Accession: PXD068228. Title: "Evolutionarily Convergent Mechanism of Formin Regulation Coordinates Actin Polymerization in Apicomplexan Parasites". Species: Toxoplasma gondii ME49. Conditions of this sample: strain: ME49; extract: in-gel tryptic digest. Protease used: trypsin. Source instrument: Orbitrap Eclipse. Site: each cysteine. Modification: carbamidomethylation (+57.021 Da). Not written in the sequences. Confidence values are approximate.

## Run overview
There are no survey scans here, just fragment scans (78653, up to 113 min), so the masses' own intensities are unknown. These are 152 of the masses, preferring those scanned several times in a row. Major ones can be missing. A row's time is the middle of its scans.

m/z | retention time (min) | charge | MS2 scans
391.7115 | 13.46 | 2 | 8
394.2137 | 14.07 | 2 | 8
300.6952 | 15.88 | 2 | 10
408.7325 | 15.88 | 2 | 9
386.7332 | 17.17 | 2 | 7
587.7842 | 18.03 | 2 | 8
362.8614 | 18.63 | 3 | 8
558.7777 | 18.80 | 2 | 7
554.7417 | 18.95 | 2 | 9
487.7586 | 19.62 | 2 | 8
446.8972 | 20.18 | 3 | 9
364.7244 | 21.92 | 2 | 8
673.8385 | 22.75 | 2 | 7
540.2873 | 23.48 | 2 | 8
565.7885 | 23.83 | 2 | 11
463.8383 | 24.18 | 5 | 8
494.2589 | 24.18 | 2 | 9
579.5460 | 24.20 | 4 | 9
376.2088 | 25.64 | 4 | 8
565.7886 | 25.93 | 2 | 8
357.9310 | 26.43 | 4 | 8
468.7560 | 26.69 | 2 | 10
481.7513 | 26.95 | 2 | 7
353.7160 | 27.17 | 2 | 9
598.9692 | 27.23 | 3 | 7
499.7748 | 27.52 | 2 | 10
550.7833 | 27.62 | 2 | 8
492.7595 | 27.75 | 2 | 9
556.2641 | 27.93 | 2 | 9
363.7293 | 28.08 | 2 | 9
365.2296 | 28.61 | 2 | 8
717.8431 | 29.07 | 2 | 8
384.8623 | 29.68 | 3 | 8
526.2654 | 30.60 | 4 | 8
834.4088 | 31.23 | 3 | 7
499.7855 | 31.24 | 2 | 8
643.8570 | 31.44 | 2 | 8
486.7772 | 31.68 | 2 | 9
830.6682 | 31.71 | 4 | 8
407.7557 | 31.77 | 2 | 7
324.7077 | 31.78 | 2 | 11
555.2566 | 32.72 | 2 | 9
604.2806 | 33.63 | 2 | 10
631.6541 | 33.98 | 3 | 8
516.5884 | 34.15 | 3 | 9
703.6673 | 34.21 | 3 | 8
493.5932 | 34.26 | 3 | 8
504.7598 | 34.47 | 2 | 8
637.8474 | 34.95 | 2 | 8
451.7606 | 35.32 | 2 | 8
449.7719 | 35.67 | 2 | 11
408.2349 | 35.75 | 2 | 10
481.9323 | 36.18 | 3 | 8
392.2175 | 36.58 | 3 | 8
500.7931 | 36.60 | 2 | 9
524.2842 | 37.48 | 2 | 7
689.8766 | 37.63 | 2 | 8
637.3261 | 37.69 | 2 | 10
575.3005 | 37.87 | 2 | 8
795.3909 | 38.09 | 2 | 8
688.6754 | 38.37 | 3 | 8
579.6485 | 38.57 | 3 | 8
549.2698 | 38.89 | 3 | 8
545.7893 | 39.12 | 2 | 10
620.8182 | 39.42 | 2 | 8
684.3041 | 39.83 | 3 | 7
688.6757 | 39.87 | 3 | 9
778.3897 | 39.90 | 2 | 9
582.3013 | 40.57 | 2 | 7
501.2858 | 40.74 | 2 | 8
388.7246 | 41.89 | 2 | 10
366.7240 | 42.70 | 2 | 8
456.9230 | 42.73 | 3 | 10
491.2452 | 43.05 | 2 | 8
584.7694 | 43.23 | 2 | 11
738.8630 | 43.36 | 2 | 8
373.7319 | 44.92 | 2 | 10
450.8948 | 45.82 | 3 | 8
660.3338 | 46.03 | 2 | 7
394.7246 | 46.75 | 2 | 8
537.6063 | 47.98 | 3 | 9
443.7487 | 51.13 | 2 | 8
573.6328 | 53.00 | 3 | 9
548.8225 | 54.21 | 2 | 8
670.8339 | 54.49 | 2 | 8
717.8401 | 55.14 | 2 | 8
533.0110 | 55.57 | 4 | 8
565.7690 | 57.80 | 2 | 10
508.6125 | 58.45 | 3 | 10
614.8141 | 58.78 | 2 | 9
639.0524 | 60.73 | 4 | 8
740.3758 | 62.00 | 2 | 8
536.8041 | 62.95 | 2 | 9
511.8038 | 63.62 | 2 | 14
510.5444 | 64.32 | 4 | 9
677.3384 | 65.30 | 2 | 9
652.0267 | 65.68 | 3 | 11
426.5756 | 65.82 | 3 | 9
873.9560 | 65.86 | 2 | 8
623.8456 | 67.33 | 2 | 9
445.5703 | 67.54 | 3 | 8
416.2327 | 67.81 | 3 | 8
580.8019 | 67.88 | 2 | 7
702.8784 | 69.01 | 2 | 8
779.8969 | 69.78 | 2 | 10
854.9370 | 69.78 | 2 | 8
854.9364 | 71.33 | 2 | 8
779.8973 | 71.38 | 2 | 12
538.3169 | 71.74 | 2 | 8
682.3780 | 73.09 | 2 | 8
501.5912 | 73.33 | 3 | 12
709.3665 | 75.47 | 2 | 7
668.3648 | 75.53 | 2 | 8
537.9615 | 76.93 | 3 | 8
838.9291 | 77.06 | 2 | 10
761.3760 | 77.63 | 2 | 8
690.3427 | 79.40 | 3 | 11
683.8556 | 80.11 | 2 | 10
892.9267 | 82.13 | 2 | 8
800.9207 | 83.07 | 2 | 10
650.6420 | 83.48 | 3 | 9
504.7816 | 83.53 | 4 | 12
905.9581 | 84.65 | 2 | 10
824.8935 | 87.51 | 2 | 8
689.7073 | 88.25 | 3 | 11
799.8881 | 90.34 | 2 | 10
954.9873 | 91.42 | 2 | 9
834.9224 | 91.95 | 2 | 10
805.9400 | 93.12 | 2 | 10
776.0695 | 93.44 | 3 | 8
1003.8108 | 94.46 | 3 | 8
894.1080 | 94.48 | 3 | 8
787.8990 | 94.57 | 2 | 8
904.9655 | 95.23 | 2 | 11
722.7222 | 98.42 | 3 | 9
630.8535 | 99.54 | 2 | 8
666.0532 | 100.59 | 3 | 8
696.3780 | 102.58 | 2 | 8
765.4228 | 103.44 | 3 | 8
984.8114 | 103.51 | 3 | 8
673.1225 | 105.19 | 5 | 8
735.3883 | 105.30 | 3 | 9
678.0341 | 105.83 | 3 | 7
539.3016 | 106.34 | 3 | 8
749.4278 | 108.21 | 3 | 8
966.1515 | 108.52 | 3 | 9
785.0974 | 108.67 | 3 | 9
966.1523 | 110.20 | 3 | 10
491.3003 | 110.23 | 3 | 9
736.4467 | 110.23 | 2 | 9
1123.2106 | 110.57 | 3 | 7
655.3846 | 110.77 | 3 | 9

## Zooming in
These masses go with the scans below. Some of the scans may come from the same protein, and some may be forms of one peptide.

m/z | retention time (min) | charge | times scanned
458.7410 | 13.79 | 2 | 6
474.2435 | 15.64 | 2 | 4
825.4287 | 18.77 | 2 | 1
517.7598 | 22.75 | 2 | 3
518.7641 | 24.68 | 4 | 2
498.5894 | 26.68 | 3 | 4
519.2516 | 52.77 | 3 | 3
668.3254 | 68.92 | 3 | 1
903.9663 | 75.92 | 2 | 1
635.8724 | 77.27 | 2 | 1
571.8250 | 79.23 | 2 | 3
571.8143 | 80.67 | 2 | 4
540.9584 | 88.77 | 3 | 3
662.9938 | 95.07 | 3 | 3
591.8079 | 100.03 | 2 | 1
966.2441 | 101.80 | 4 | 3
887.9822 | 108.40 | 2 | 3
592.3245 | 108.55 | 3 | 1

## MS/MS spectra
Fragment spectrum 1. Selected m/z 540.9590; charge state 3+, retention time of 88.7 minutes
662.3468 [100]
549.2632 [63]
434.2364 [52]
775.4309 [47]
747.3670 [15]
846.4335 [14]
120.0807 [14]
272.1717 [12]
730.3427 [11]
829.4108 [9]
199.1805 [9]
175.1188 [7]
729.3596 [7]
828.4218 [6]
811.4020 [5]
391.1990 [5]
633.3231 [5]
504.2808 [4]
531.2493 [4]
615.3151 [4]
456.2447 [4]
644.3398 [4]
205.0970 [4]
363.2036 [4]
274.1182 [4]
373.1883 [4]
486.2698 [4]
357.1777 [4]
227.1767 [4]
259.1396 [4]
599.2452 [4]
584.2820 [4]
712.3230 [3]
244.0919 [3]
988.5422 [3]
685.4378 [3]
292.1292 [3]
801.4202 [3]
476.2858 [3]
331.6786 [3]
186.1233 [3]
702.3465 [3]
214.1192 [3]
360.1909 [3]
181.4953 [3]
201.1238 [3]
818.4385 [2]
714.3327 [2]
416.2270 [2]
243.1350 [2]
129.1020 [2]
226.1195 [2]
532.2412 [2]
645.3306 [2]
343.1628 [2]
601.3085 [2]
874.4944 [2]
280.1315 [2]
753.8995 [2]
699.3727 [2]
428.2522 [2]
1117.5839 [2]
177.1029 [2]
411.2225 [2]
Peak labels: 175.1188 is y1 +R; 434.2364 is y4 +GTT; 549.2632 is y5 +D; 662.3468 is y6 +I; 331.6786 is y6^2+; 775.4309 is y7 +I; 874.4944 is y8 +V; 988.5422 is y9 +N; 1117.5839 is y10 +E; 205.0970 is b2 +FG; 292.1292 is b3 +S; 391.1990 is b4 +V; 504.2808 is b5 +L; 633.3231 is b6 +E; 747.3670 is b7 +N; 846.4335 is b8 +V; 259.1396 is y2-NH3; 360.1909 is y3-NH3; 416.2270 is y4-H2O; 531.2493 is y5-H2O; 532.2412 is y5-NH3; 644.3398 is y6-H2O; 274.1182 is b3-H2O; 373.1883 is b4-H2O; 486.2698 is b5-H2O; 615.3151 is b6-H2O; 729.3596 is b7-H2O; 730.3427 is b7-NH3; 828.4218 is b8-H2O; 829.4108 is b8-NH3; 177.1029 is a2; 363.2036 is a4; 476.2858 is a5; 818.4385 is a8; 186.1233 is internal NV-CO; 199.1805 is internal II-CO; 214.1192 is internal NV; 227.1767 is internal II; 243.1350 is internal LE; 244.0919 is internal EN; 343.1628 is internal ENV; 357.1777 is internal LEN; 456.2447 is internal VLEN; 120.0807 is F immonium
Best candidate: FGSVLENVIIDGTTR
Match confidence: almost certain
From: phosphoenolpyruvate carboxykinase (ATP) (TGME49_289650, A0A125YIU8)

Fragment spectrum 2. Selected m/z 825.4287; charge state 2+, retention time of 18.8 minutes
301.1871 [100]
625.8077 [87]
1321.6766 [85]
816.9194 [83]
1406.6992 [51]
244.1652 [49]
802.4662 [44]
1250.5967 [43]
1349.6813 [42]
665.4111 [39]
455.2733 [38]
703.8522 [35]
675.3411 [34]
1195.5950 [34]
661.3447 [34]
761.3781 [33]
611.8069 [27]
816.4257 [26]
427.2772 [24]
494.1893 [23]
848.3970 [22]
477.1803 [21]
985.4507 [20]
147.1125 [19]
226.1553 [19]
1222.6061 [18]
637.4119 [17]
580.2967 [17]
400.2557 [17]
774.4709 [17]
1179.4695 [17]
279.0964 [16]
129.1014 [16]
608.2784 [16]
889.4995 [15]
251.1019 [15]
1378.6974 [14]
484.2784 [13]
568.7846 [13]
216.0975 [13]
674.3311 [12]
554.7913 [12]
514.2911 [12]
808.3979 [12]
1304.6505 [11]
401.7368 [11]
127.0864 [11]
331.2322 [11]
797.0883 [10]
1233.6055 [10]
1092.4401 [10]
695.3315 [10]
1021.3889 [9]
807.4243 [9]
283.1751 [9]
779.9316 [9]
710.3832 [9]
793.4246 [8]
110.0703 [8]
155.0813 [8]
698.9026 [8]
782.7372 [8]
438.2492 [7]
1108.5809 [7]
Peak labels: 147.1125 is y1 +K; 244.1652 is y2 +P; 301.1871 is y3 +G; 400.2557 is y4 +V; 514.2911 is y5 +N; 674.3311 is y6 +C; 848.3970 is y8 +SS; 985.4507 is y9 +H; 1195.5950 is y11 +PL; 455.2733 is b4; 665.4111 is b6 +PL; 802.4662 is b7 +H; 401.7368 is b7^2+; 889.4995 is b8 +S; 568.7846 is b10^2+ +SC; 1250.5967 is b11 +N; 625.8077 is b11^2+; 1349.6813 is b12 +V; 675.3411 is b12^2+; 1406.6992 is b13 +G; 703.8522 is b13^2+; 129.1014 is y1-H2O; 226.1553 is y2-H2O; 283.1751 is y3-H2O; 438.2492 is b4-NH3; 695.3315 is b13-NH3^2+; 427.2772 is a4; 637.4119 is a6; 774.4709 is a7; 1222.6061 is a11; 1321.6766 is a12; 1378.6974 is a13; 816.4257 is p-H2O^2+; 816.9194 is p-NH3^2+; 127.0864 is internal GP-CO; 155.0813 is internal GP; 110.0703 is H immonium
Best candidate: RGQLPLHSSCNVGPK
Match confidence: almost certain
From: phosphoenolpyruvate carboxykinase (ATP) (TGME49_289650, A0A125YIU8)

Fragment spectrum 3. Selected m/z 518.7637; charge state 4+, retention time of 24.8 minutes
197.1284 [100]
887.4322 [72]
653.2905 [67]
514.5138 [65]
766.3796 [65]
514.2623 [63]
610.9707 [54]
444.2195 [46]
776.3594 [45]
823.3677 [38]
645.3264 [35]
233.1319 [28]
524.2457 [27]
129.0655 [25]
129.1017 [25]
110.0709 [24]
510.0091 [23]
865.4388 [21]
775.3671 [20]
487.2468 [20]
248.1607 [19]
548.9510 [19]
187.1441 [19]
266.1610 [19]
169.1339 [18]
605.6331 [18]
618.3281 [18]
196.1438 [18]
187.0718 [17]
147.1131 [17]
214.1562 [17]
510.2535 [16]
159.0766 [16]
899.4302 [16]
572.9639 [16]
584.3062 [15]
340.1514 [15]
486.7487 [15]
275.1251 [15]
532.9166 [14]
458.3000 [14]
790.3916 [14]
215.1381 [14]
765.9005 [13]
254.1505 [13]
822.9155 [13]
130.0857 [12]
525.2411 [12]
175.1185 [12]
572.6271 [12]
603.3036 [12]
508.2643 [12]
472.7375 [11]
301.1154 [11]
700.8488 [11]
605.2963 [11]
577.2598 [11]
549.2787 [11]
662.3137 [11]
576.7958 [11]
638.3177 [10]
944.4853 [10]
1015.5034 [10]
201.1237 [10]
Peak labels: 147.1131 is y1 +K; 248.1607 is y2 +T; 458.3000 is y4 +PL; 618.3281 is y5 +C; 887.4322 is y8 +PGD; 444.2195 is y8^2+; 508.2643 is y9^2+ +K; 576.7958 is y10^2+ +H; 645.3264 is y11^2+ +H; 765.9005 is y13^2+ +LQ; 822.9155 is y14^2+ +N; 548.9510 is y14^3+; 572.6271 is y15^3+ +A; 610.9707 is y16^3+ +D; 486.7487 is y17^4+ +I; 129.1017 is y1-H2O; 130.0857 is y1-NH3; 700.8488 is y12-NH3^2+; 340.1514 is b3-NH3; 524.2457 is b5-H2O; 638.3177 is b6-NH3; 766.3796 is b7-NH3; 584.3062 is b10-H2O^2+; 214.1562 is a2; 514.2623 is p-H2O^4+; 514.5138 is p-NH3^4+; 159.0766 is internal DA-CO; 187.0718 is internal DA; 187.1441 is internal LT-CO; 197.1284 is internal LT-H2O; 215.1381 is internal LT; 266.1610 is internal HK; 275.1251 is internal HH; 301.1154 is internal DAN; 110.0709 is H immonium; 572.9639 is y15^3+ iso1
Best candidate: QIDANLQHHKPGDCPLTK
Match confidence: almost certain
From: phosphoenolpyruvate carboxykinase (ATP) (TGME49_289650, A0A125YIU8)

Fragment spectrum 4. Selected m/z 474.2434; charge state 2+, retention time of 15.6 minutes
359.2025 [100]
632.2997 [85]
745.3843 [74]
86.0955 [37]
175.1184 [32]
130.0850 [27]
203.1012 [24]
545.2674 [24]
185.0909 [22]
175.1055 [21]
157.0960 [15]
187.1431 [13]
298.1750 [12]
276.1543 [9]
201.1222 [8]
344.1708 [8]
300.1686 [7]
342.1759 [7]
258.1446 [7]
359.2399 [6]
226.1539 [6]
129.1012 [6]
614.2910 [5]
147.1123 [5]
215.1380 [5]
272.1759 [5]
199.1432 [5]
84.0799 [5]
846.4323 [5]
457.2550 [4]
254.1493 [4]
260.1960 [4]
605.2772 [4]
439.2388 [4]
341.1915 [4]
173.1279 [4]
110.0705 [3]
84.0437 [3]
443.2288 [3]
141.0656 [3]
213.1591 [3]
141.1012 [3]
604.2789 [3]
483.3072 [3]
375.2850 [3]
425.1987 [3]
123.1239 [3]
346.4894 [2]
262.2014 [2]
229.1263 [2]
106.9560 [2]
Peak labels: 175.1184 is y1 +R; 359.2025 is y3 +PS; 545.2674 is y5 +AD; 632.2997 is y6 +S; 745.3843 is y7 +L; 846.4323 is y8 +T; 203.1012 is b2 +TT; 341.1915 is y3-H2O; 342.1759 is y3-NH3; 614.2910 is y6-H2O; 185.0909 is b2-H2O; 298.1750 is b3-H2O; 175.1055 is a2; 173.1279 is internal LS-CO; 187.1431 is internal TL-CO; 201.1222 is internal LS; 215.1380 is internal TL; 86.0955 is L/I immonium
Best candidate: TTLSADPSR
Match confidence: almost certain
From: phosphoenolpyruvate carboxykinase (ATP) (TGME49_289650, A0A125YIU8)

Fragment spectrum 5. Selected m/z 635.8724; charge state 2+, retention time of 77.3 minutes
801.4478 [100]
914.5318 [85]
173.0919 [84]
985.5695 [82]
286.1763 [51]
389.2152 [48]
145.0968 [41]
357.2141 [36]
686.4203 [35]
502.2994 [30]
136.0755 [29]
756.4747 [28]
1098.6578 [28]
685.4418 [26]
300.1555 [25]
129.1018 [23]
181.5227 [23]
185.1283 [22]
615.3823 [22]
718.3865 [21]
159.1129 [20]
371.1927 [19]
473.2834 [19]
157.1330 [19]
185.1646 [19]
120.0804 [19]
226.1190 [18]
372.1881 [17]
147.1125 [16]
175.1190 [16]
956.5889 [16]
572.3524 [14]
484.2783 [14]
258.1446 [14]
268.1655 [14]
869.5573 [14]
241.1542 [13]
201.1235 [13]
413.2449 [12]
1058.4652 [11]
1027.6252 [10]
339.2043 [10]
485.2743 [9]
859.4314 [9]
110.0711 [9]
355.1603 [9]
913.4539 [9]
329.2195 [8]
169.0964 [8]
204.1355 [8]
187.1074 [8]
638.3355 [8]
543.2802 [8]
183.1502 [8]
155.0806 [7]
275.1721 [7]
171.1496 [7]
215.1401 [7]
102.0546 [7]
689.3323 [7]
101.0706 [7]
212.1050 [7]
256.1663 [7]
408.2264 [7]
Peak labels: 147.1125 is y1 +K; 275.1721 is y2 +Q; 686.4203 is y6; 801.4478 is y7 +D; 914.5318 is y8 +L; 1027.6252 is y9 +I; 357.2141 is b3 +KDI; 129.1018 is y1-H2O; 258.1446 is y2-NH3; 226.1190 is b2-H2O; 339.2043 is b3-H2O; 329.2195 is a3; 101.0706 is Q immonium
Best candidate: KDILDLGQLQK
Match confidence: almost certain
From: phosphoenolpyruvate carboxykinase (ATP) (TGME49_289650, A0A125YIU8)

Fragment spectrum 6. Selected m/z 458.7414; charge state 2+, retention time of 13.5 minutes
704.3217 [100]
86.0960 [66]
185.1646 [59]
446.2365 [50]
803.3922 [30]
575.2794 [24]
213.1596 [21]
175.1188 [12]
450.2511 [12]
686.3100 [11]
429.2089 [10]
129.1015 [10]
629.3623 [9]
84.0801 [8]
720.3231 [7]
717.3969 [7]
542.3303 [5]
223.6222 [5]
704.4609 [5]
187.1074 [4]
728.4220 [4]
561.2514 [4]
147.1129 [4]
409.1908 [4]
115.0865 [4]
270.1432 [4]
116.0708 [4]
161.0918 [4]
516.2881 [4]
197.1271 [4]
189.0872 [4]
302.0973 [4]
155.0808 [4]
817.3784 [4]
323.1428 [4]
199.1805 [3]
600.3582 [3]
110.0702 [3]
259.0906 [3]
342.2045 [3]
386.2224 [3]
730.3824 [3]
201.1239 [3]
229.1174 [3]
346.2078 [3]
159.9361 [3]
Peak labels: 175.1188 is y1 +R; 446.2365 is y4 +PSS; 223.6222 is y4^2+; 575.2794 is y5 +E; 704.3217 is y6 +E; 803.3922 is y7 +V; 213.1596 is b2 +IV; 342.2045 is b3 +E; 429.2089 is y4-NH3; 686.3100 is y6-H2O; 185.1646 is a2; 201.1239 is internal VE-CO; 229.1174 is internal VE; 259.0906 is internal EE; 86.0960 is L/I immonium
Best candidate: IVEEPSSR
Match confidence: almost certain
From: phosphoenolpyruvate carboxykinase (ATP) (TGME49_289650, A0A125YIU8)

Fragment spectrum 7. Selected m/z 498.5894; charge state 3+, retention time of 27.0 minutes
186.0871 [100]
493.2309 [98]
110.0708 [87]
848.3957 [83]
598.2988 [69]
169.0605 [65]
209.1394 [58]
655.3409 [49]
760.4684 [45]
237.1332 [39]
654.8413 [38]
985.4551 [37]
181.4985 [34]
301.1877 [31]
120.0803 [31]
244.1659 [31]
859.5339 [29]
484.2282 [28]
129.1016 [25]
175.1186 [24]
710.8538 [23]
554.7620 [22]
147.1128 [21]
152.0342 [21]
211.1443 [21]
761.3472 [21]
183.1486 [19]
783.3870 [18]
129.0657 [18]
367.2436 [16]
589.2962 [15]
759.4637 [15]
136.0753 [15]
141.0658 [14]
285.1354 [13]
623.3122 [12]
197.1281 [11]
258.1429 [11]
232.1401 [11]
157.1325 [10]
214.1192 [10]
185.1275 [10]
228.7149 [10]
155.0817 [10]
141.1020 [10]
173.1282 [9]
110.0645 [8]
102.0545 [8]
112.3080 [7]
Against scan 2, the neutral mass is about 156.10 Da lighter. Shared peaks include scan 2's y1, y2, y3, y8 and y9.
Peak labels: 147.1128 is y1 +K; 244.1659 is y2 +P; 301.1877 is y3 +G; 848.3957 is y8; 985.4551 is y9 +H; 493.2309 is y9^2+; 598.2988 is y11^2+ +PL; 654.8413 is y12^2+ +L; 186.0871 is b2 +GQ; 129.1016 is y1-H2O; 484.2282 is y9-H2O^2+; 589.2962 is y11-H2O^2+; 169.0605 is b2-NH3; 155.0817 is internal GP; 183.1486 is internal LP-CO; 211.1443 is internal LP; 214.1192 is internal NV; 110.0708 is H immonium; 655.3409 is y12^2+ iso1
Best candidate: GQLPLHSSCNVGPK
Match confidence: almost certain
From: phosphoenolpyruvate carboxykinase (ATP) (TGME49_289650, A0A125YIU8)

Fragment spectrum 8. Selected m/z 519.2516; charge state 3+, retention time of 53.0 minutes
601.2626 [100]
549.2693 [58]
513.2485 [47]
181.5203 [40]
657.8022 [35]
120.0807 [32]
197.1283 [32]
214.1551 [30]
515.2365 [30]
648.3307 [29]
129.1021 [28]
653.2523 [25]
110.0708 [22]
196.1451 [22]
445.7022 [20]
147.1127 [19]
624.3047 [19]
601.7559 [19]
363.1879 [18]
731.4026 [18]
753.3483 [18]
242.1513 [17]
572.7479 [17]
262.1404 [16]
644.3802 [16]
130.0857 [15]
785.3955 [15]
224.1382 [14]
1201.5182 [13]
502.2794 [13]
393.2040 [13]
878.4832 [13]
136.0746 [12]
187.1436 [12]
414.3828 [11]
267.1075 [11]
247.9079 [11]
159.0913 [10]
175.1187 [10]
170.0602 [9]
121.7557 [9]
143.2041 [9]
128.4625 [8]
Peak labels: 147.1127 is y1 +K; 262.1404 is y2 +D; 363.1879 is y3 +T; 549.2693 is y4 +W; 648.3307 is y5 +V; 785.3955 is y6 +H; 393.2040 is y6^2+; 515.2365 is y8^2+ +DE; 572.7479 is y9^2+ +D; 1201.5182 is y10 +G; 601.2626 is y10^2+; 657.8022 is y11^2+ +I; 242.1513 is b2 +QL; 129.1021 is y1-H2O; 130.0857 is y1-NH3; 224.1382 is b2-H2O; 624.3047 is b6-H2O; 753.3483 is b7-H2O; 445.7022 is b8-H2O^2+; 214.1551 is a2; 513.2485 is p-H2O^3+; 267.1075 is internal EH; 110.0708 is H immonium; 159.0913 is W immonium
Best candidate: QLIGDDEHVWTDK
Match confidence: almost certain
From: phosphoenolpyruvate carboxykinase (ATP) (TGME49_289650, A0A125YIU8)

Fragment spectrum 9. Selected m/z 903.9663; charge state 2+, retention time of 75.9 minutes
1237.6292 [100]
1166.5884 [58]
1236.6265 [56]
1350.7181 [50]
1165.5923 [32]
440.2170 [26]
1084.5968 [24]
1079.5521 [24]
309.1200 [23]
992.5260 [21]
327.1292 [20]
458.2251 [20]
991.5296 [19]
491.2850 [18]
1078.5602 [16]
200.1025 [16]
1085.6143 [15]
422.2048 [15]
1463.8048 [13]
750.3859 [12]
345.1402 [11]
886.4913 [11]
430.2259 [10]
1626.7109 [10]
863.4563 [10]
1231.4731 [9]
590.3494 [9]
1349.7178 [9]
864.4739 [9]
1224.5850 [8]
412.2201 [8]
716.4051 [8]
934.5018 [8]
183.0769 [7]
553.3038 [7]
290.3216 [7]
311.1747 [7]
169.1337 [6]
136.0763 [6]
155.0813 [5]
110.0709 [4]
Peak labels: 491.2850 is y5; 590.3494 is y6 +V; 750.3859 is y7 +C; 863.4563 is y8 +L; 934.5018 is y9 +A; 991.5296 is y10 +G; 1078.5602 is y11 +S; 1165.5923 is y12 +S; 1236.6265 is y13 +A; 1349.7178 is y14 +I; 345.1402 is b4; 458.2251 is b5 +L; 183.0769 is b2-H2O; 327.1292 is b4-H2O; 440.2170 is b5-H2O; 553.3038 is b6-H2O; 992.5260 is y10 iso1
Best candidate: EAGSLIASSGALCVSSGLK
Match confidence: almost certain
From: phosphoenolpyruvate carboxykinase (ATP) (TGME49_289650, A0A125YIU8)

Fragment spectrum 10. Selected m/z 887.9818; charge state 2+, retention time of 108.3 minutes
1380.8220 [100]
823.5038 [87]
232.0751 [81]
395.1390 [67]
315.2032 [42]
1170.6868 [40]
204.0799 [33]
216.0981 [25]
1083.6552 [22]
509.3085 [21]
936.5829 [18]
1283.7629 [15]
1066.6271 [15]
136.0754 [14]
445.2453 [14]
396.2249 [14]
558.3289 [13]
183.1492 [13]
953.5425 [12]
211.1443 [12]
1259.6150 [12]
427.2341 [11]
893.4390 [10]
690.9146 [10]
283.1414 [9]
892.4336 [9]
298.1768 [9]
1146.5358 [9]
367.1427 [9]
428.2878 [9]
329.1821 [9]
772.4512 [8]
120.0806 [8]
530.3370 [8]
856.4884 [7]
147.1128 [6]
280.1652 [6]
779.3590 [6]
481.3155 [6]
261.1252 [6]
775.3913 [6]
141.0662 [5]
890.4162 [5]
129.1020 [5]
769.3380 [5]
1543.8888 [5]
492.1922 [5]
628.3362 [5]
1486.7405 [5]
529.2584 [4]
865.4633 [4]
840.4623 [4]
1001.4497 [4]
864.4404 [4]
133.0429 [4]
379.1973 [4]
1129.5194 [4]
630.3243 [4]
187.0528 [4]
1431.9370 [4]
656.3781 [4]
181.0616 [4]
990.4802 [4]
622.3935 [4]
Peak labels: 147.1128 is y1 +K; 315.2032 is y3 +PA; 428.2878 is y4 +L; 823.5038 is y8; 936.5829 is y9 +I; 1083.6552 is y10 +F; 1170.6868 is y11 +S; 1283.7629 is y12 +L; 1380.8220 is y13 +P; 690.9146 is y13^2+; 1543.8888 is y14 +Y; 772.4512 is y14^2+; 232.0751 is b2 +CA; 395.1390 is b3 +Y; 492.1922 is b4 +P; 129.1020 is y1-H2O; 298.1768 is y3-NH3; 1066.6271 is y10-NH3; 1146.5358 is b10-NH3; 133.0429 is a1; 204.0799 is a2; 367.1427 is a3; 183.1492 is internal PL-CO; 211.1443 is internal PL; 261.1252 is internal YP; 283.1414 is internal PNA; 396.2249 is internal IPNA; 445.2453 is internal AYPL; 509.3085 is internal PNALL; 558.3289 is internal PLSFI; 120.0806 is F immonium; 136.0754 is Y immonium
Best candidate: CAYPLSFIPNALLPAK
Match confidence: almost certain
From: phosphoenolpyruvate carboxykinase (ATP) (TGME49_289650, A0A125YIU8)

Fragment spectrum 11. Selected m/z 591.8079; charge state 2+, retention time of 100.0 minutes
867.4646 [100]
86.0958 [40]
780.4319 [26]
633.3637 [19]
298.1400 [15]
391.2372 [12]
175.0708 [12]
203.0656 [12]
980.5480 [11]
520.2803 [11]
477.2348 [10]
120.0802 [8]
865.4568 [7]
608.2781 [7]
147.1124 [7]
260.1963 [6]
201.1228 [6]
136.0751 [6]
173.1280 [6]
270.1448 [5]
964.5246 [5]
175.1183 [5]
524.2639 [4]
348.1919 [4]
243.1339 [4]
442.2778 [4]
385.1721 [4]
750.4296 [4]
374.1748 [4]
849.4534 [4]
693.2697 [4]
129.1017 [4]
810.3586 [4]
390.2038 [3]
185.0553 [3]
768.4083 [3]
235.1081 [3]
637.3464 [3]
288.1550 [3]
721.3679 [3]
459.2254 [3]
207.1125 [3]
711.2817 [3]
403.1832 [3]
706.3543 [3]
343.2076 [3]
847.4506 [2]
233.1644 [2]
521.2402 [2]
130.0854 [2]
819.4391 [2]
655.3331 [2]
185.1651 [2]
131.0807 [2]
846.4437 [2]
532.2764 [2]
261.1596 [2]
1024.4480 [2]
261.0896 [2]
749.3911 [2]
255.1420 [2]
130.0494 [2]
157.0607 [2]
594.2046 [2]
Peak labels: 147.1124 is y1 +K; 260.1963 is y2 +L; 391.2372 is y3 +M; 520.2803 is y4 +E; 633.3637 is y5 +L; 780.4319 is y6 +F; 867.4646 is y7 +S; 980.5480 is y8 +I; 203.0656 is b2 +DS; 403.1832 is b4 +IS; 129.1017 is y1-H2O; 130.0854 is y1-NH3; 849.4534 is y7-H2O; 185.0553 is b2-H2O; 298.1400 is b3-H2O; 385.1721 is b4-H2O; 175.0708 is a2; 288.1550 is a3; 173.1280 is internal SI-CO; 201.1228 is internal SI; 207.1125 is internal SF-CO; 233.1644 is internal FL-CO; 235.1081 is internal SF; 243.1339 is internal LE; 261.0896 is internal EM; 261.1596 is internal FL; 348.1919 is internal ISF; 374.1748 is internal LEM; 390.2038 is internal FLE; 477.2348 is internal SFLE; 521.2402 is internal FLEM; 86.0958 is L/I immonium; 120.0802 is F immonium
Best candidate: DSISFLEMLK
Match confidence: almost certain
From: phosphoenolpyruvate carboxykinase (ATP) (TGME49_289650, A0A125YIU8)

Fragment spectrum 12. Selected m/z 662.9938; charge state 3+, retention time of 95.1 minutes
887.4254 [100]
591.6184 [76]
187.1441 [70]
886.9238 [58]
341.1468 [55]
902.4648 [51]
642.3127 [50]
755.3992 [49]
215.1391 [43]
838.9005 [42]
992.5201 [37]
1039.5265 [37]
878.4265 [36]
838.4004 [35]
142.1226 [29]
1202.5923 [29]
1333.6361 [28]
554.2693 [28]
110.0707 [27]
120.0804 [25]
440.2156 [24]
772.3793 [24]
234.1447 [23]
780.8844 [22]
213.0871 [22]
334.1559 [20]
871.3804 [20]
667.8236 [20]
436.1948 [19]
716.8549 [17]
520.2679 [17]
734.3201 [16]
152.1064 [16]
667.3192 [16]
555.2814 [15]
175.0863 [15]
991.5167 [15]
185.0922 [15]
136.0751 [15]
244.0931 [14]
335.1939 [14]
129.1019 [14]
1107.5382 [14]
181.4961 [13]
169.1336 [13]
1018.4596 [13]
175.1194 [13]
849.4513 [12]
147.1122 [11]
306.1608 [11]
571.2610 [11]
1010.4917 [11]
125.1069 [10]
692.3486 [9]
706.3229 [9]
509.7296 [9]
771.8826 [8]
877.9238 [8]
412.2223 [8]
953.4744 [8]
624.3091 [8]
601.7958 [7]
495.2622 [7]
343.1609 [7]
Peak labels: 147.1122 is y1 +K; 234.1447 is y2 +S; 335.1939 is y3 +T; 642.3127 is y6 +SGY; 755.3992 is y7 +I; 902.4648 is y8 +F; 1039.5265 is y9 +H; 520.2679 is y9^2+; 1202.5923 is y10 +Y; 601.7958 is y10^2+; 1333.6361 is y11 +M; 667.3192 is y11^2+; 780.8844 is y13^2+ +QV; 838.4004 is y14^2+ +D; 886.9238 is y15^2+ +P; 591.6184 is y15^3+; 215.1391 is b2 +LT; 555.2814 is b5 +PDQ; 716.8549 is b12^2+; 129.1019 is y1-H2O; 624.3091 is y6-H2O; 771.8826 is y13-H2O^2+; 772.3793 is y13-NH3^2+; 877.9238 is y15-H2O^2+; 187.1441 is a2; 185.0922 is internal PD-CO; 213.0871 is internal PD; 244.0931 is internal DQ; 341.1468 is internal PDQ; 343.1609 is internal DQV; 440.2156 is internal PDQV; 571.2610 is internal PDQVM; 734.3201 is internal PDQVMY; 110.0707 is H immonium; 120.0804 is F immonium; 136.0751 is Y immonium; 667.8236 is y11^2+ iso1; 838.9005 is y14^2+ iso1; 887.4254 is y15^2+ iso1
Best candidate: LTPDQVMYHFISGYTSK
Match confidence: almost certain
From: phosphoenolpyruvate carboxykinase (ATP) (TGME49_289650, A0A125YIU8)

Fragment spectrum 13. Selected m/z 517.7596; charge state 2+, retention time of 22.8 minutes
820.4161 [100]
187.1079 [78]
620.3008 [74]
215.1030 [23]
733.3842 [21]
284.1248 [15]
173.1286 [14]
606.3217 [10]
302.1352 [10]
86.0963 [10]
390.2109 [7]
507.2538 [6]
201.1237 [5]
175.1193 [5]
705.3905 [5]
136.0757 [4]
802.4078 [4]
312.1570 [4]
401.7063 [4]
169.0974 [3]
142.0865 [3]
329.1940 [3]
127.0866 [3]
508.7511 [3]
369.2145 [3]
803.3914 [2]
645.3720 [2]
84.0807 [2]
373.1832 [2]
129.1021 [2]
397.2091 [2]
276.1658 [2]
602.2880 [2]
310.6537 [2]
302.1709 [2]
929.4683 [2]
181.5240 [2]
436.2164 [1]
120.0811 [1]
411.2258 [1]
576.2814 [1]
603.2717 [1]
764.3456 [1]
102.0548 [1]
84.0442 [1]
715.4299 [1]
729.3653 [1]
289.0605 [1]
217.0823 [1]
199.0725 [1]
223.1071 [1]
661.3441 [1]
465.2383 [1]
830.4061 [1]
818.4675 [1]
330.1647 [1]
Peak labels: 175.1193 is y1 +R; 276.1658 is y2 +T; 390.2109 is y3 +N; 620.3008 is y5 +TE; 310.6537 is y5^2+; 733.3842 is y6 +I; 820.4161 is y7 +S; 215.1030 is b2 +DV; 302.1352 is b3 +S; 373.1832 is y3-NH3; 602.2880 is y5-H2O; 603.2717 is y5-NH3; 802.4078 is y7-H2O; 803.3914 is y7-NH3; 401.7063 is y7-H2O^2+; 284.1248 is b3-H2O; 397.2091 is b4-H2O; 187.1079 is a2; 508.7511 is p-H2O^2+; 173.1286 is internal SI-CO; 201.1237 is internal SI; 302.1709 is internal SIT; 84.0442 is E-H2O immonium; 86.0963 is L/I immonium; 102.0548 is E immonium
Best candidate: DVSITENTR
Match confidence: almost certain
From: phosphoenolpyruvate carboxykinase (ATP) (TGME49_289650, A0A125YIU8)

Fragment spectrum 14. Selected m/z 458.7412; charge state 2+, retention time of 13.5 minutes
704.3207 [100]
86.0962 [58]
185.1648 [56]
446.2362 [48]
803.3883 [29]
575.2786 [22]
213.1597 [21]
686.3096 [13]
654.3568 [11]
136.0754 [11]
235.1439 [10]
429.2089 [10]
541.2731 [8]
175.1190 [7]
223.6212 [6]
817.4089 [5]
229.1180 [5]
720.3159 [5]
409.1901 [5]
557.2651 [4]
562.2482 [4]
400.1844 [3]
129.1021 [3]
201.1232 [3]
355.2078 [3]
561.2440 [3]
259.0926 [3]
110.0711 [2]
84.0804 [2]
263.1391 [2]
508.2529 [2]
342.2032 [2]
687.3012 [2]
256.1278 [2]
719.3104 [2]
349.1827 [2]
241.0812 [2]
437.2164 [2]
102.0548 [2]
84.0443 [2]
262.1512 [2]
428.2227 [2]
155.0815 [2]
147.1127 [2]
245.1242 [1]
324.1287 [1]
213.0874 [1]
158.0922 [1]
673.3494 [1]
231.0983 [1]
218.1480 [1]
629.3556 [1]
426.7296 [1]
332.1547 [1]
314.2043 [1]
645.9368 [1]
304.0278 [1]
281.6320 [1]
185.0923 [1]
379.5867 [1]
The same precursor as scan 6 and at about the same time. Shared peaks include that scan's b2, b3, y1, y4, y4^2+, y5, y6 and y7.
Peak labels: 175.1190 is y1 +R; 262.1512 is y2 +S; 349.1827 is y3 +S; 446.2362 is y4 +P; 223.6212 is y4^2+; 575.2786 is y5 +E; 704.3207 is y6 +E; 803.3883 is y7 +V; 213.1597 is b2 +IV; 342.2032 is b3 +E; 158.0922 is y1-NH3; 245.1242 is y2-NH3; 332.1547 is y3-NH3; 428.2227 is y4-H2O; 429.2089 is y4-NH3; 557.2651 is y5-H2O; 686.3096 is y6-H2O; 687.3012 is y6-NH3; 185.1648 is a2; 314.2043 is a3; 185.0923 is internal PS; 201.1232 is internal VE-CO; 229.1180 is internal VE; 231.0983 is internal EE-CO; 241.0812 is internal EE-H2O; 259.0926 is internal EE; 84.0443 is E-H2O immonium; 86.0962 is L/I immonium; 102.0548 is E immonium
Best candidate: IVEEPSSR
Match confidence: almost certain
From: phosphoenolpyruvate carboxykinase (ATP) (TGME49_289650, A0A125YIU8)

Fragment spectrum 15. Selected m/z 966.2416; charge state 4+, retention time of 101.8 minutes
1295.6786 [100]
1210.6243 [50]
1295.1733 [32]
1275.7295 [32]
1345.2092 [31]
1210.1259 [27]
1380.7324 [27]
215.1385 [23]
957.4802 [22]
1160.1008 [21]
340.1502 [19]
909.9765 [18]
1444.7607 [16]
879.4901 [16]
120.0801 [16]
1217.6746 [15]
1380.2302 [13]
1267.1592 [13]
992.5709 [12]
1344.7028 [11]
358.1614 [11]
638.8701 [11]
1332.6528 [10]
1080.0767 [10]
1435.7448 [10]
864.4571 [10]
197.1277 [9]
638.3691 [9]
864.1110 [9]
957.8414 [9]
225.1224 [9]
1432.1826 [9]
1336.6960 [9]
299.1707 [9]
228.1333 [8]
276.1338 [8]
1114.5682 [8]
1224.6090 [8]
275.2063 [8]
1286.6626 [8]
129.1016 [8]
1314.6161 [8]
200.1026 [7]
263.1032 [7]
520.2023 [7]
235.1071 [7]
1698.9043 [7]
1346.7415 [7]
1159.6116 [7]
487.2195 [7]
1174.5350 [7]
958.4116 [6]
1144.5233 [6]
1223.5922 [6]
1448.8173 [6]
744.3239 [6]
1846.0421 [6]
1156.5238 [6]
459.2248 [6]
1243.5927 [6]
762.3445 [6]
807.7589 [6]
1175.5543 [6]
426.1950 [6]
Peak labels: 275.2063 is y2 +KK; 879.4901 is y7; 992.5709 is y8 +L; 1275.7295 is y11 +PSV; 638.3691 is y11^2+; 1346.7415 is y12 +A; 1698.9043 is y15 +HNT; 1159.6116 is y20^2+; 1210.1259 is y21^2+ +T; 1295.1733 is y23^2+ +GI; 1344.7028 is y24^2+ +V; 1380.2302 is y25^2+ +A; 358.1614 is b3 +EID; 762.3445 is b6 +FQE; 1174.5350 is b10; 129.1016 is y1-H2O; 1286.6626 is y23-NH3^2+; 1435.7448 is y26-NH3^2+; 225.1224 is b2-H2O; 340.1502 is b3-H2O; 487.2195 is b4-H2O; 744.3239 is b6-H2O; 958.4116 is b8-NH3; 1156.5238 is b10-H2O; 215.1385 is a2; 228.1333 is internal AVG; 299.1707 is internal VQA; 520.2023 is internal DFQE; 120.0801 is F immonium; 638.8701 is y11^2+ iso1; 1210.6243 is y21^2+ iso1; 1345.2092 is y24^2+ iso1; 1380.7324 is y25^2+ iso1
Best candidate: EIDFQENVQAVGITCAQLFHNTAPSVLYEQALKK
Match confidence: highly likely
From: phosphoenolpyruvate carboxykinase (ATP) (TGME49_289650, A0A125YIU8)

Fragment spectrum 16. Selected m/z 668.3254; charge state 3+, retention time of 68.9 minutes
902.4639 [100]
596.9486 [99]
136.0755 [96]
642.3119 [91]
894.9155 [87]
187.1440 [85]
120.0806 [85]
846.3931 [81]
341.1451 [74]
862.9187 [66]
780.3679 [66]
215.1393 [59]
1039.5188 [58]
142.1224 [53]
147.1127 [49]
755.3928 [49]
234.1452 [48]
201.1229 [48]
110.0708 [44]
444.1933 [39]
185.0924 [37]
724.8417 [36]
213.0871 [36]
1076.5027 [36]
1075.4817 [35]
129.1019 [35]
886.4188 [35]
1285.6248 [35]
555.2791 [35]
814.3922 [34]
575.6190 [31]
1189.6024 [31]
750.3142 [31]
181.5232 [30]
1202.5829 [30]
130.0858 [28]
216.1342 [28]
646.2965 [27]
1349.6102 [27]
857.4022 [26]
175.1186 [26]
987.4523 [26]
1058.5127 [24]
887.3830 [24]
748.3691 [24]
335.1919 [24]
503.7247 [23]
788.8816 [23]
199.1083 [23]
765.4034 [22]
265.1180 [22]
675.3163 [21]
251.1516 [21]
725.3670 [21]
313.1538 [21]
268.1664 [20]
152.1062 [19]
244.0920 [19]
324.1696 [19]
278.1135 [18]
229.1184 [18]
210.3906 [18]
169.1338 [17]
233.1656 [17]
Relative to scan 12, this peptide measures about 15.99 Da heavier. Shared peaks include that scan's y1, y2, y3, y6, y7, y8, y9 and y10. Moved by the same mass, divided by the ion's charge: that scan's b12^2+ to 724.8417, y11 to 1349.6102, y11^2+ to 675.3163, y13^2+ to 788.8816, y14^2+ to 846.3931.
Peak labels: 147.1127 is y1 +K; 234.1452 is y2 +S; 335.1919 is y3 +T; 642.3119 is y6 +SGY; 755.3928 is y7 +I; 902.4639 is y8 +F; 1039.5188 is y9 +H; 1202.5829 is y10 +Y; 1349.6102 is y11 +M[+15.9949]; 675.3163 is y11^2+; 788.8816 is y13^2+ +QV; 846.3931 is y14^2+ +D; 894.9155 is y15^2+ +P; 596.9486 is y15^3+; 215.1393 is b2 +LT; 555.2791 is b5 +PDQ; 724.8417 is b12^2+; 129.1019 is y1-H2O; 130.0858 is y1-NH3; 216.1342 is y2-H2O; 1285.6248 is y11-CH4SO; 780.3679 is y13-NH3^2+; 814.3922 is y14-CH4SO^2+; 862.9187 is y15-CH4SO^2+; 187.1440 is a2; 185.0924 is internal PD-CO; 199.1083 is internal TP; 201.1229 is internal IS; 213.0871 is internal PD; 244.0920 is internal DQ; 265.1180 is internal YT; 341.1451 is internal PDQ; 750.3142 is internal PDQVM[+15.9949]Y; 110.0708 is H immonium; 120.0806 is F immonium; 136.0755 is Y immonium
Best candidate: LTPDQVM[+15.9949]YHFISGYTSK
Match confidence: almost certain
From: phosphoenolpyruvate carboxykinase (ATP) (TGME49_289650, A0A125YIU8)

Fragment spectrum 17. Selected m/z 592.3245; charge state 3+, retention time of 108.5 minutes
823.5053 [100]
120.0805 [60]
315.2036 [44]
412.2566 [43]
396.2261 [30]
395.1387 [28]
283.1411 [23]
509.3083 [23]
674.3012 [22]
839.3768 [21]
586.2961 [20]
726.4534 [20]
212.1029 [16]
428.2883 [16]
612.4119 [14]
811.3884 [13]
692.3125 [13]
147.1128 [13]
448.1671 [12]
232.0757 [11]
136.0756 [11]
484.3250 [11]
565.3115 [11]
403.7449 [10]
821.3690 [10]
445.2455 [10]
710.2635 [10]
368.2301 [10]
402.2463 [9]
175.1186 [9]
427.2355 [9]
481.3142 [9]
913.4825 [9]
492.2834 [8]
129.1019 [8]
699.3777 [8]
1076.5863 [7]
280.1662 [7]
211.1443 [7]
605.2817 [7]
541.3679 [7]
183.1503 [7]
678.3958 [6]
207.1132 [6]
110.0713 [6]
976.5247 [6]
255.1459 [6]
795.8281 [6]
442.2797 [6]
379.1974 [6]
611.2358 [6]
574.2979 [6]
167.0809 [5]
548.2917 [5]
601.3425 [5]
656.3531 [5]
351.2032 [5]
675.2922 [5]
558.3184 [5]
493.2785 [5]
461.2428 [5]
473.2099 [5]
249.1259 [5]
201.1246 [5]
The same neutral mass as scan 10, in a different charge state and at about the same time. Recurring here: scan 10's b2, b3, y1, y3, y4 and y8.
Peak labels: 147.1128 is y1 +K; 315.2036 is y3 +PA; 428.2883 is y4 +L; 541.3679 is y5 +L; 612.4119 is y6 +A; 726.4534 is y7 +N; 823.5053 is y8 +P; 412.2566 is y8^2+; 232.0757 is b2 +CA; 395.1387 is b3 +Y; 605.2817 is b5 +PL; 692.3125 is b6 +S; 839.3768 is b7 +F; 129.1019 is y1-H2O; 201.1246 is y2-NH3; 403.7449 is y8-NH3^2+; 674.3012 is b6-H2O; 821.3690 is b7-H2O; 811.3884 is a7; 183.1503 is internal PL-CO; 211.1443 is internal PL; 212.1029 is internal PN; 283.1411 is internal PNA; 396.2261 is internal IPNA; 445.2455 is internal AYPL; 461.2428 is internal YPLS; 509.3083 is internal PNALL; 120.0805 is F immonium; 136.0756 is Y immonium
Best candidate: CAYPLSFIPNALLPAK
Match confidence: almost certain
From: phosphoenolpyruvate carboxykinase (ATP) (TGME49_289650, A0A125YIU8)

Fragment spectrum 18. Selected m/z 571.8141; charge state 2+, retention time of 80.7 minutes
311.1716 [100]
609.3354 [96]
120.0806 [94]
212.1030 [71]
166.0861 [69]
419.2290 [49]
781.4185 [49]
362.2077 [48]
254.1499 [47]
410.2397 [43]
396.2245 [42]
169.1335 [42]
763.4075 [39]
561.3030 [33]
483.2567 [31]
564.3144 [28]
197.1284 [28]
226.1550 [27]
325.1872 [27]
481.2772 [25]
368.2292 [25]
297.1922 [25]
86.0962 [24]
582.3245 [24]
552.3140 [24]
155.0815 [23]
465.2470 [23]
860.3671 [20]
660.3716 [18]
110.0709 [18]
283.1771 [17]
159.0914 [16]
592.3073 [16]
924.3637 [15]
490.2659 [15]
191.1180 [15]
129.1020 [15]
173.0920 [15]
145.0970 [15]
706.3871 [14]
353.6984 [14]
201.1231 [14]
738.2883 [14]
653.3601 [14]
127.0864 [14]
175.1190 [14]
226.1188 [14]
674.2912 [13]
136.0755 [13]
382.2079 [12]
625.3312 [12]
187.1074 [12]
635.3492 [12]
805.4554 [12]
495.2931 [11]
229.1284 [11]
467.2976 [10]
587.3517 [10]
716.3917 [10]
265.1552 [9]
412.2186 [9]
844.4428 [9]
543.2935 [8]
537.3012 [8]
Peak labels: 166.0861 is y1 +F; 265.1552 is y2 +V; 362.2077 is y3 +P; 419.2290 is y4 +G; 490.2659 is y5 +A; 561.3030 is y6 +A; 660.3716 is y7 +V; 173.0920 is b2 +AT; 483.2567 is b5 +PNV; 582.3245 is b6 +V; 653.3601 is b7 +A; 781.4185 is b9 +AG; 155.0815 is b2-H2O; 465.2470 is b5-H2O; 564.3144 is b6-H2O; 635.3492 is b7-H2O; 706.3871 is b8-H2O; 763.4075 is b9-H2O; 145.0970 is a2; 226.1188 is internal AGP; 254.1499 is internal GPV; 311.1716 is internal PNV; 325.1872 is internal AGPV; 410.2397 is internal PNVV; 412.2186 is internal TPNV; 481.2772 is internal PNVVA; 552.3140 is internal PNVVAA; 120.0806 is F immonium
Best candidate: ATPNVVAAGPVF
Match confidence: almost certain
From: phosphoenolpyruvate carboxykinase (ATP) (TGME49_289650, A0A125YIU8)

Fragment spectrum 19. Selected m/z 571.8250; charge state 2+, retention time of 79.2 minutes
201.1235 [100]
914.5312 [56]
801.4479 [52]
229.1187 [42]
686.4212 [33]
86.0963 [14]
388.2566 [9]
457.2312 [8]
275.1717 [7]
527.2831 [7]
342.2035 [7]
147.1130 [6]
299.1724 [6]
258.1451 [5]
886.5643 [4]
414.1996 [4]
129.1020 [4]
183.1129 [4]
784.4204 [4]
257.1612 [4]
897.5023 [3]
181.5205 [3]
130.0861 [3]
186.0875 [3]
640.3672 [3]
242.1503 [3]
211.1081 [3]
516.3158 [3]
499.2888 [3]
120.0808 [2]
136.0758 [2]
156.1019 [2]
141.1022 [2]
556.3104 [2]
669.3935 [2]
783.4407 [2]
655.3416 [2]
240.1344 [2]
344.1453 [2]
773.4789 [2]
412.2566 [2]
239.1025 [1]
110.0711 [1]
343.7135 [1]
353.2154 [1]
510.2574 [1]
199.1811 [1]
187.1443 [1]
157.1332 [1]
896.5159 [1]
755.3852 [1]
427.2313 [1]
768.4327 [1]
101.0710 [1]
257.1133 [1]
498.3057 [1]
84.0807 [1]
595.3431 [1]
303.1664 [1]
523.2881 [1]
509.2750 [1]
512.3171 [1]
Relative to scan 5, this peptide measures about 128.09 Da lighter. The peaks in common include scan 5's y1, y2, y6, y7 and y8. Moved by the same mass: scan 5's b3 to 229.1187 (b2 here).
Peak labels: 147.1130 is y1 +K; 275.1717 is y2 +Q; 388.2566 is y3 +L; 516.3158 is y4 +Q; 686.4212 is y6 +LG; 343.7135 is y6^2+; 801.4479 is y7 +D; 914.5312 is y8 +L; 229.1187 is b2 +DI; 342.2035 is b3 +L; 457.2312 is b4 +D; 129.1020 is y1-H2O; 130.0861 is y1-NH3; 257.1612 is y2-H2O; 258.1451 is y2-NH3; 498.3057 is y4-H2O; 499.2888 is y4-NH3; 556.3104 is y5-NH3; 669.3935 is y6-NH3; 783.4407 is y7-H2O; 784.4204 is y7-NH3; 896.5159 is y8-H2O; 897.5023 is y8-NH3; 211.1081 is b2-H2O; 201.1235 is a2; 186.0875 is internal GQ; 242.1503 is internal QL; 299.1724 is internal LGQ; 412.2566 is internal LGQL; 414.1996 is internal DLGQ; 427.2313 is internal GQLQ; 84.0807 is K-NH3 immonium; 86.0963 is L/I immonium; 101.0710 is Q immonium
Best candidate: DILDLGQLQK
Match confidence: almost certain
From: phosphoenolpyruvate carboxykinase (ATP) (TGME49_289650, A0A125YIU8)

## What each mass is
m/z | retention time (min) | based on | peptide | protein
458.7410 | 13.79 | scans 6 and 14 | IVEEPSSR | phosphoenolpyruvate carboxykinase (ATP) (A0A125YIU8)
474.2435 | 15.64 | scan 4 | TTLSADPSR | phosphoenolpyruvate carboxykinase (ATP) (A0A125YIU8)
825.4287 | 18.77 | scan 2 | RGQLPLHSSCNVGPK | phosphoenolpyruvate carboxykinase (ATP) (A0A125YIU8)
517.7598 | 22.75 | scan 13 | DVSITENTR | phosphoenolpyruvate carboxykinase (ATP) (A0A125YIU8)
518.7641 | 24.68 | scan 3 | QIDANLQHHKPGDCPLTK | phosphoenolpyruvate carboxykinase (ATP) (A0A125YIU8)
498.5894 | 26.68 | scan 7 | GQLPLHSSCNVGPK | phosphoenolpyruvate carboxykinase (ATP) (A0A125YIU8)
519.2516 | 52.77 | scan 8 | QLIGDDEHVWTDK | phosphoenolpyruvate carboxykinase (ATP) (A0A125YIU8)
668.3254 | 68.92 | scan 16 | LTPDQVM[+15.9949]YHFISGYTSK | phosphoenolpyruvate carboxykinase (ATP) (A0A125YIU8)
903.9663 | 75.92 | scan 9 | EAGSLIASSGALCVSSGLK | phosphoenolpyruvate carboxykinase (ATP) (A0A125YIU8)
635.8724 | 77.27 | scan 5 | KDILDLGQLQK | phosphoenolpyruvate carboxykinase (ATP) (A0A125YIU8)
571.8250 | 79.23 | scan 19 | DILDLGQLQK | phosphoenolpyruvate carboxykinase (ATP) (A0A125YIU8)
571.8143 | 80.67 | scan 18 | ATPNVVAAGPVF | phosphoenolpyruvate carboxykinase (ATP) (A0A125YIU8)
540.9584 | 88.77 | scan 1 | FGSVLENVIIDGTTR | phosphoenolpyruvate carboxykinase (ATP) (A0A125YIU8)
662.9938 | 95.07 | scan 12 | LTPDQVMYHFISGYTSK | phosphoenolpyruvate carboxykinase (ATP) (A0A125YIU8)
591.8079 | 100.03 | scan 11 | DSISFLEMLK | phosphoenolpyruvate carboxykinase (ATP) (A0A125YIU8)
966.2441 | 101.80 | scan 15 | EIDFQENVQAVGITCAQLFHNTAPSVLYEQALKK | phosphoenolpyruvate carboxykinase (ATP) (A0A125YIU8)
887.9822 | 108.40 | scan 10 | CAYPLSFIPNALLPAK | phosphoenolpyruvate carboxykinase (ATP) (A0A125YIU8)
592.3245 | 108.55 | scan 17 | CAYPLSFIPNALLPAK | phosphoenolpyruvate carboxykinase (ATP) (A0A125YIU8)

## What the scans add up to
- Scans 1, 2, 3, 4, 5, 6, 7, 8, 9, 10, 11, 12, 13, 14, 15, 16, 17, 18 and 19: 16 peptides of phosphoenolpyruvate carboxykinase (ATP) (TGME49_289650, A0A125YIU8). These scans cover residues 107-116, 118-199, 209-216, 357-371, 386-407, 437-451, 457-481, 506-522 and 666-677 of its 677 residues.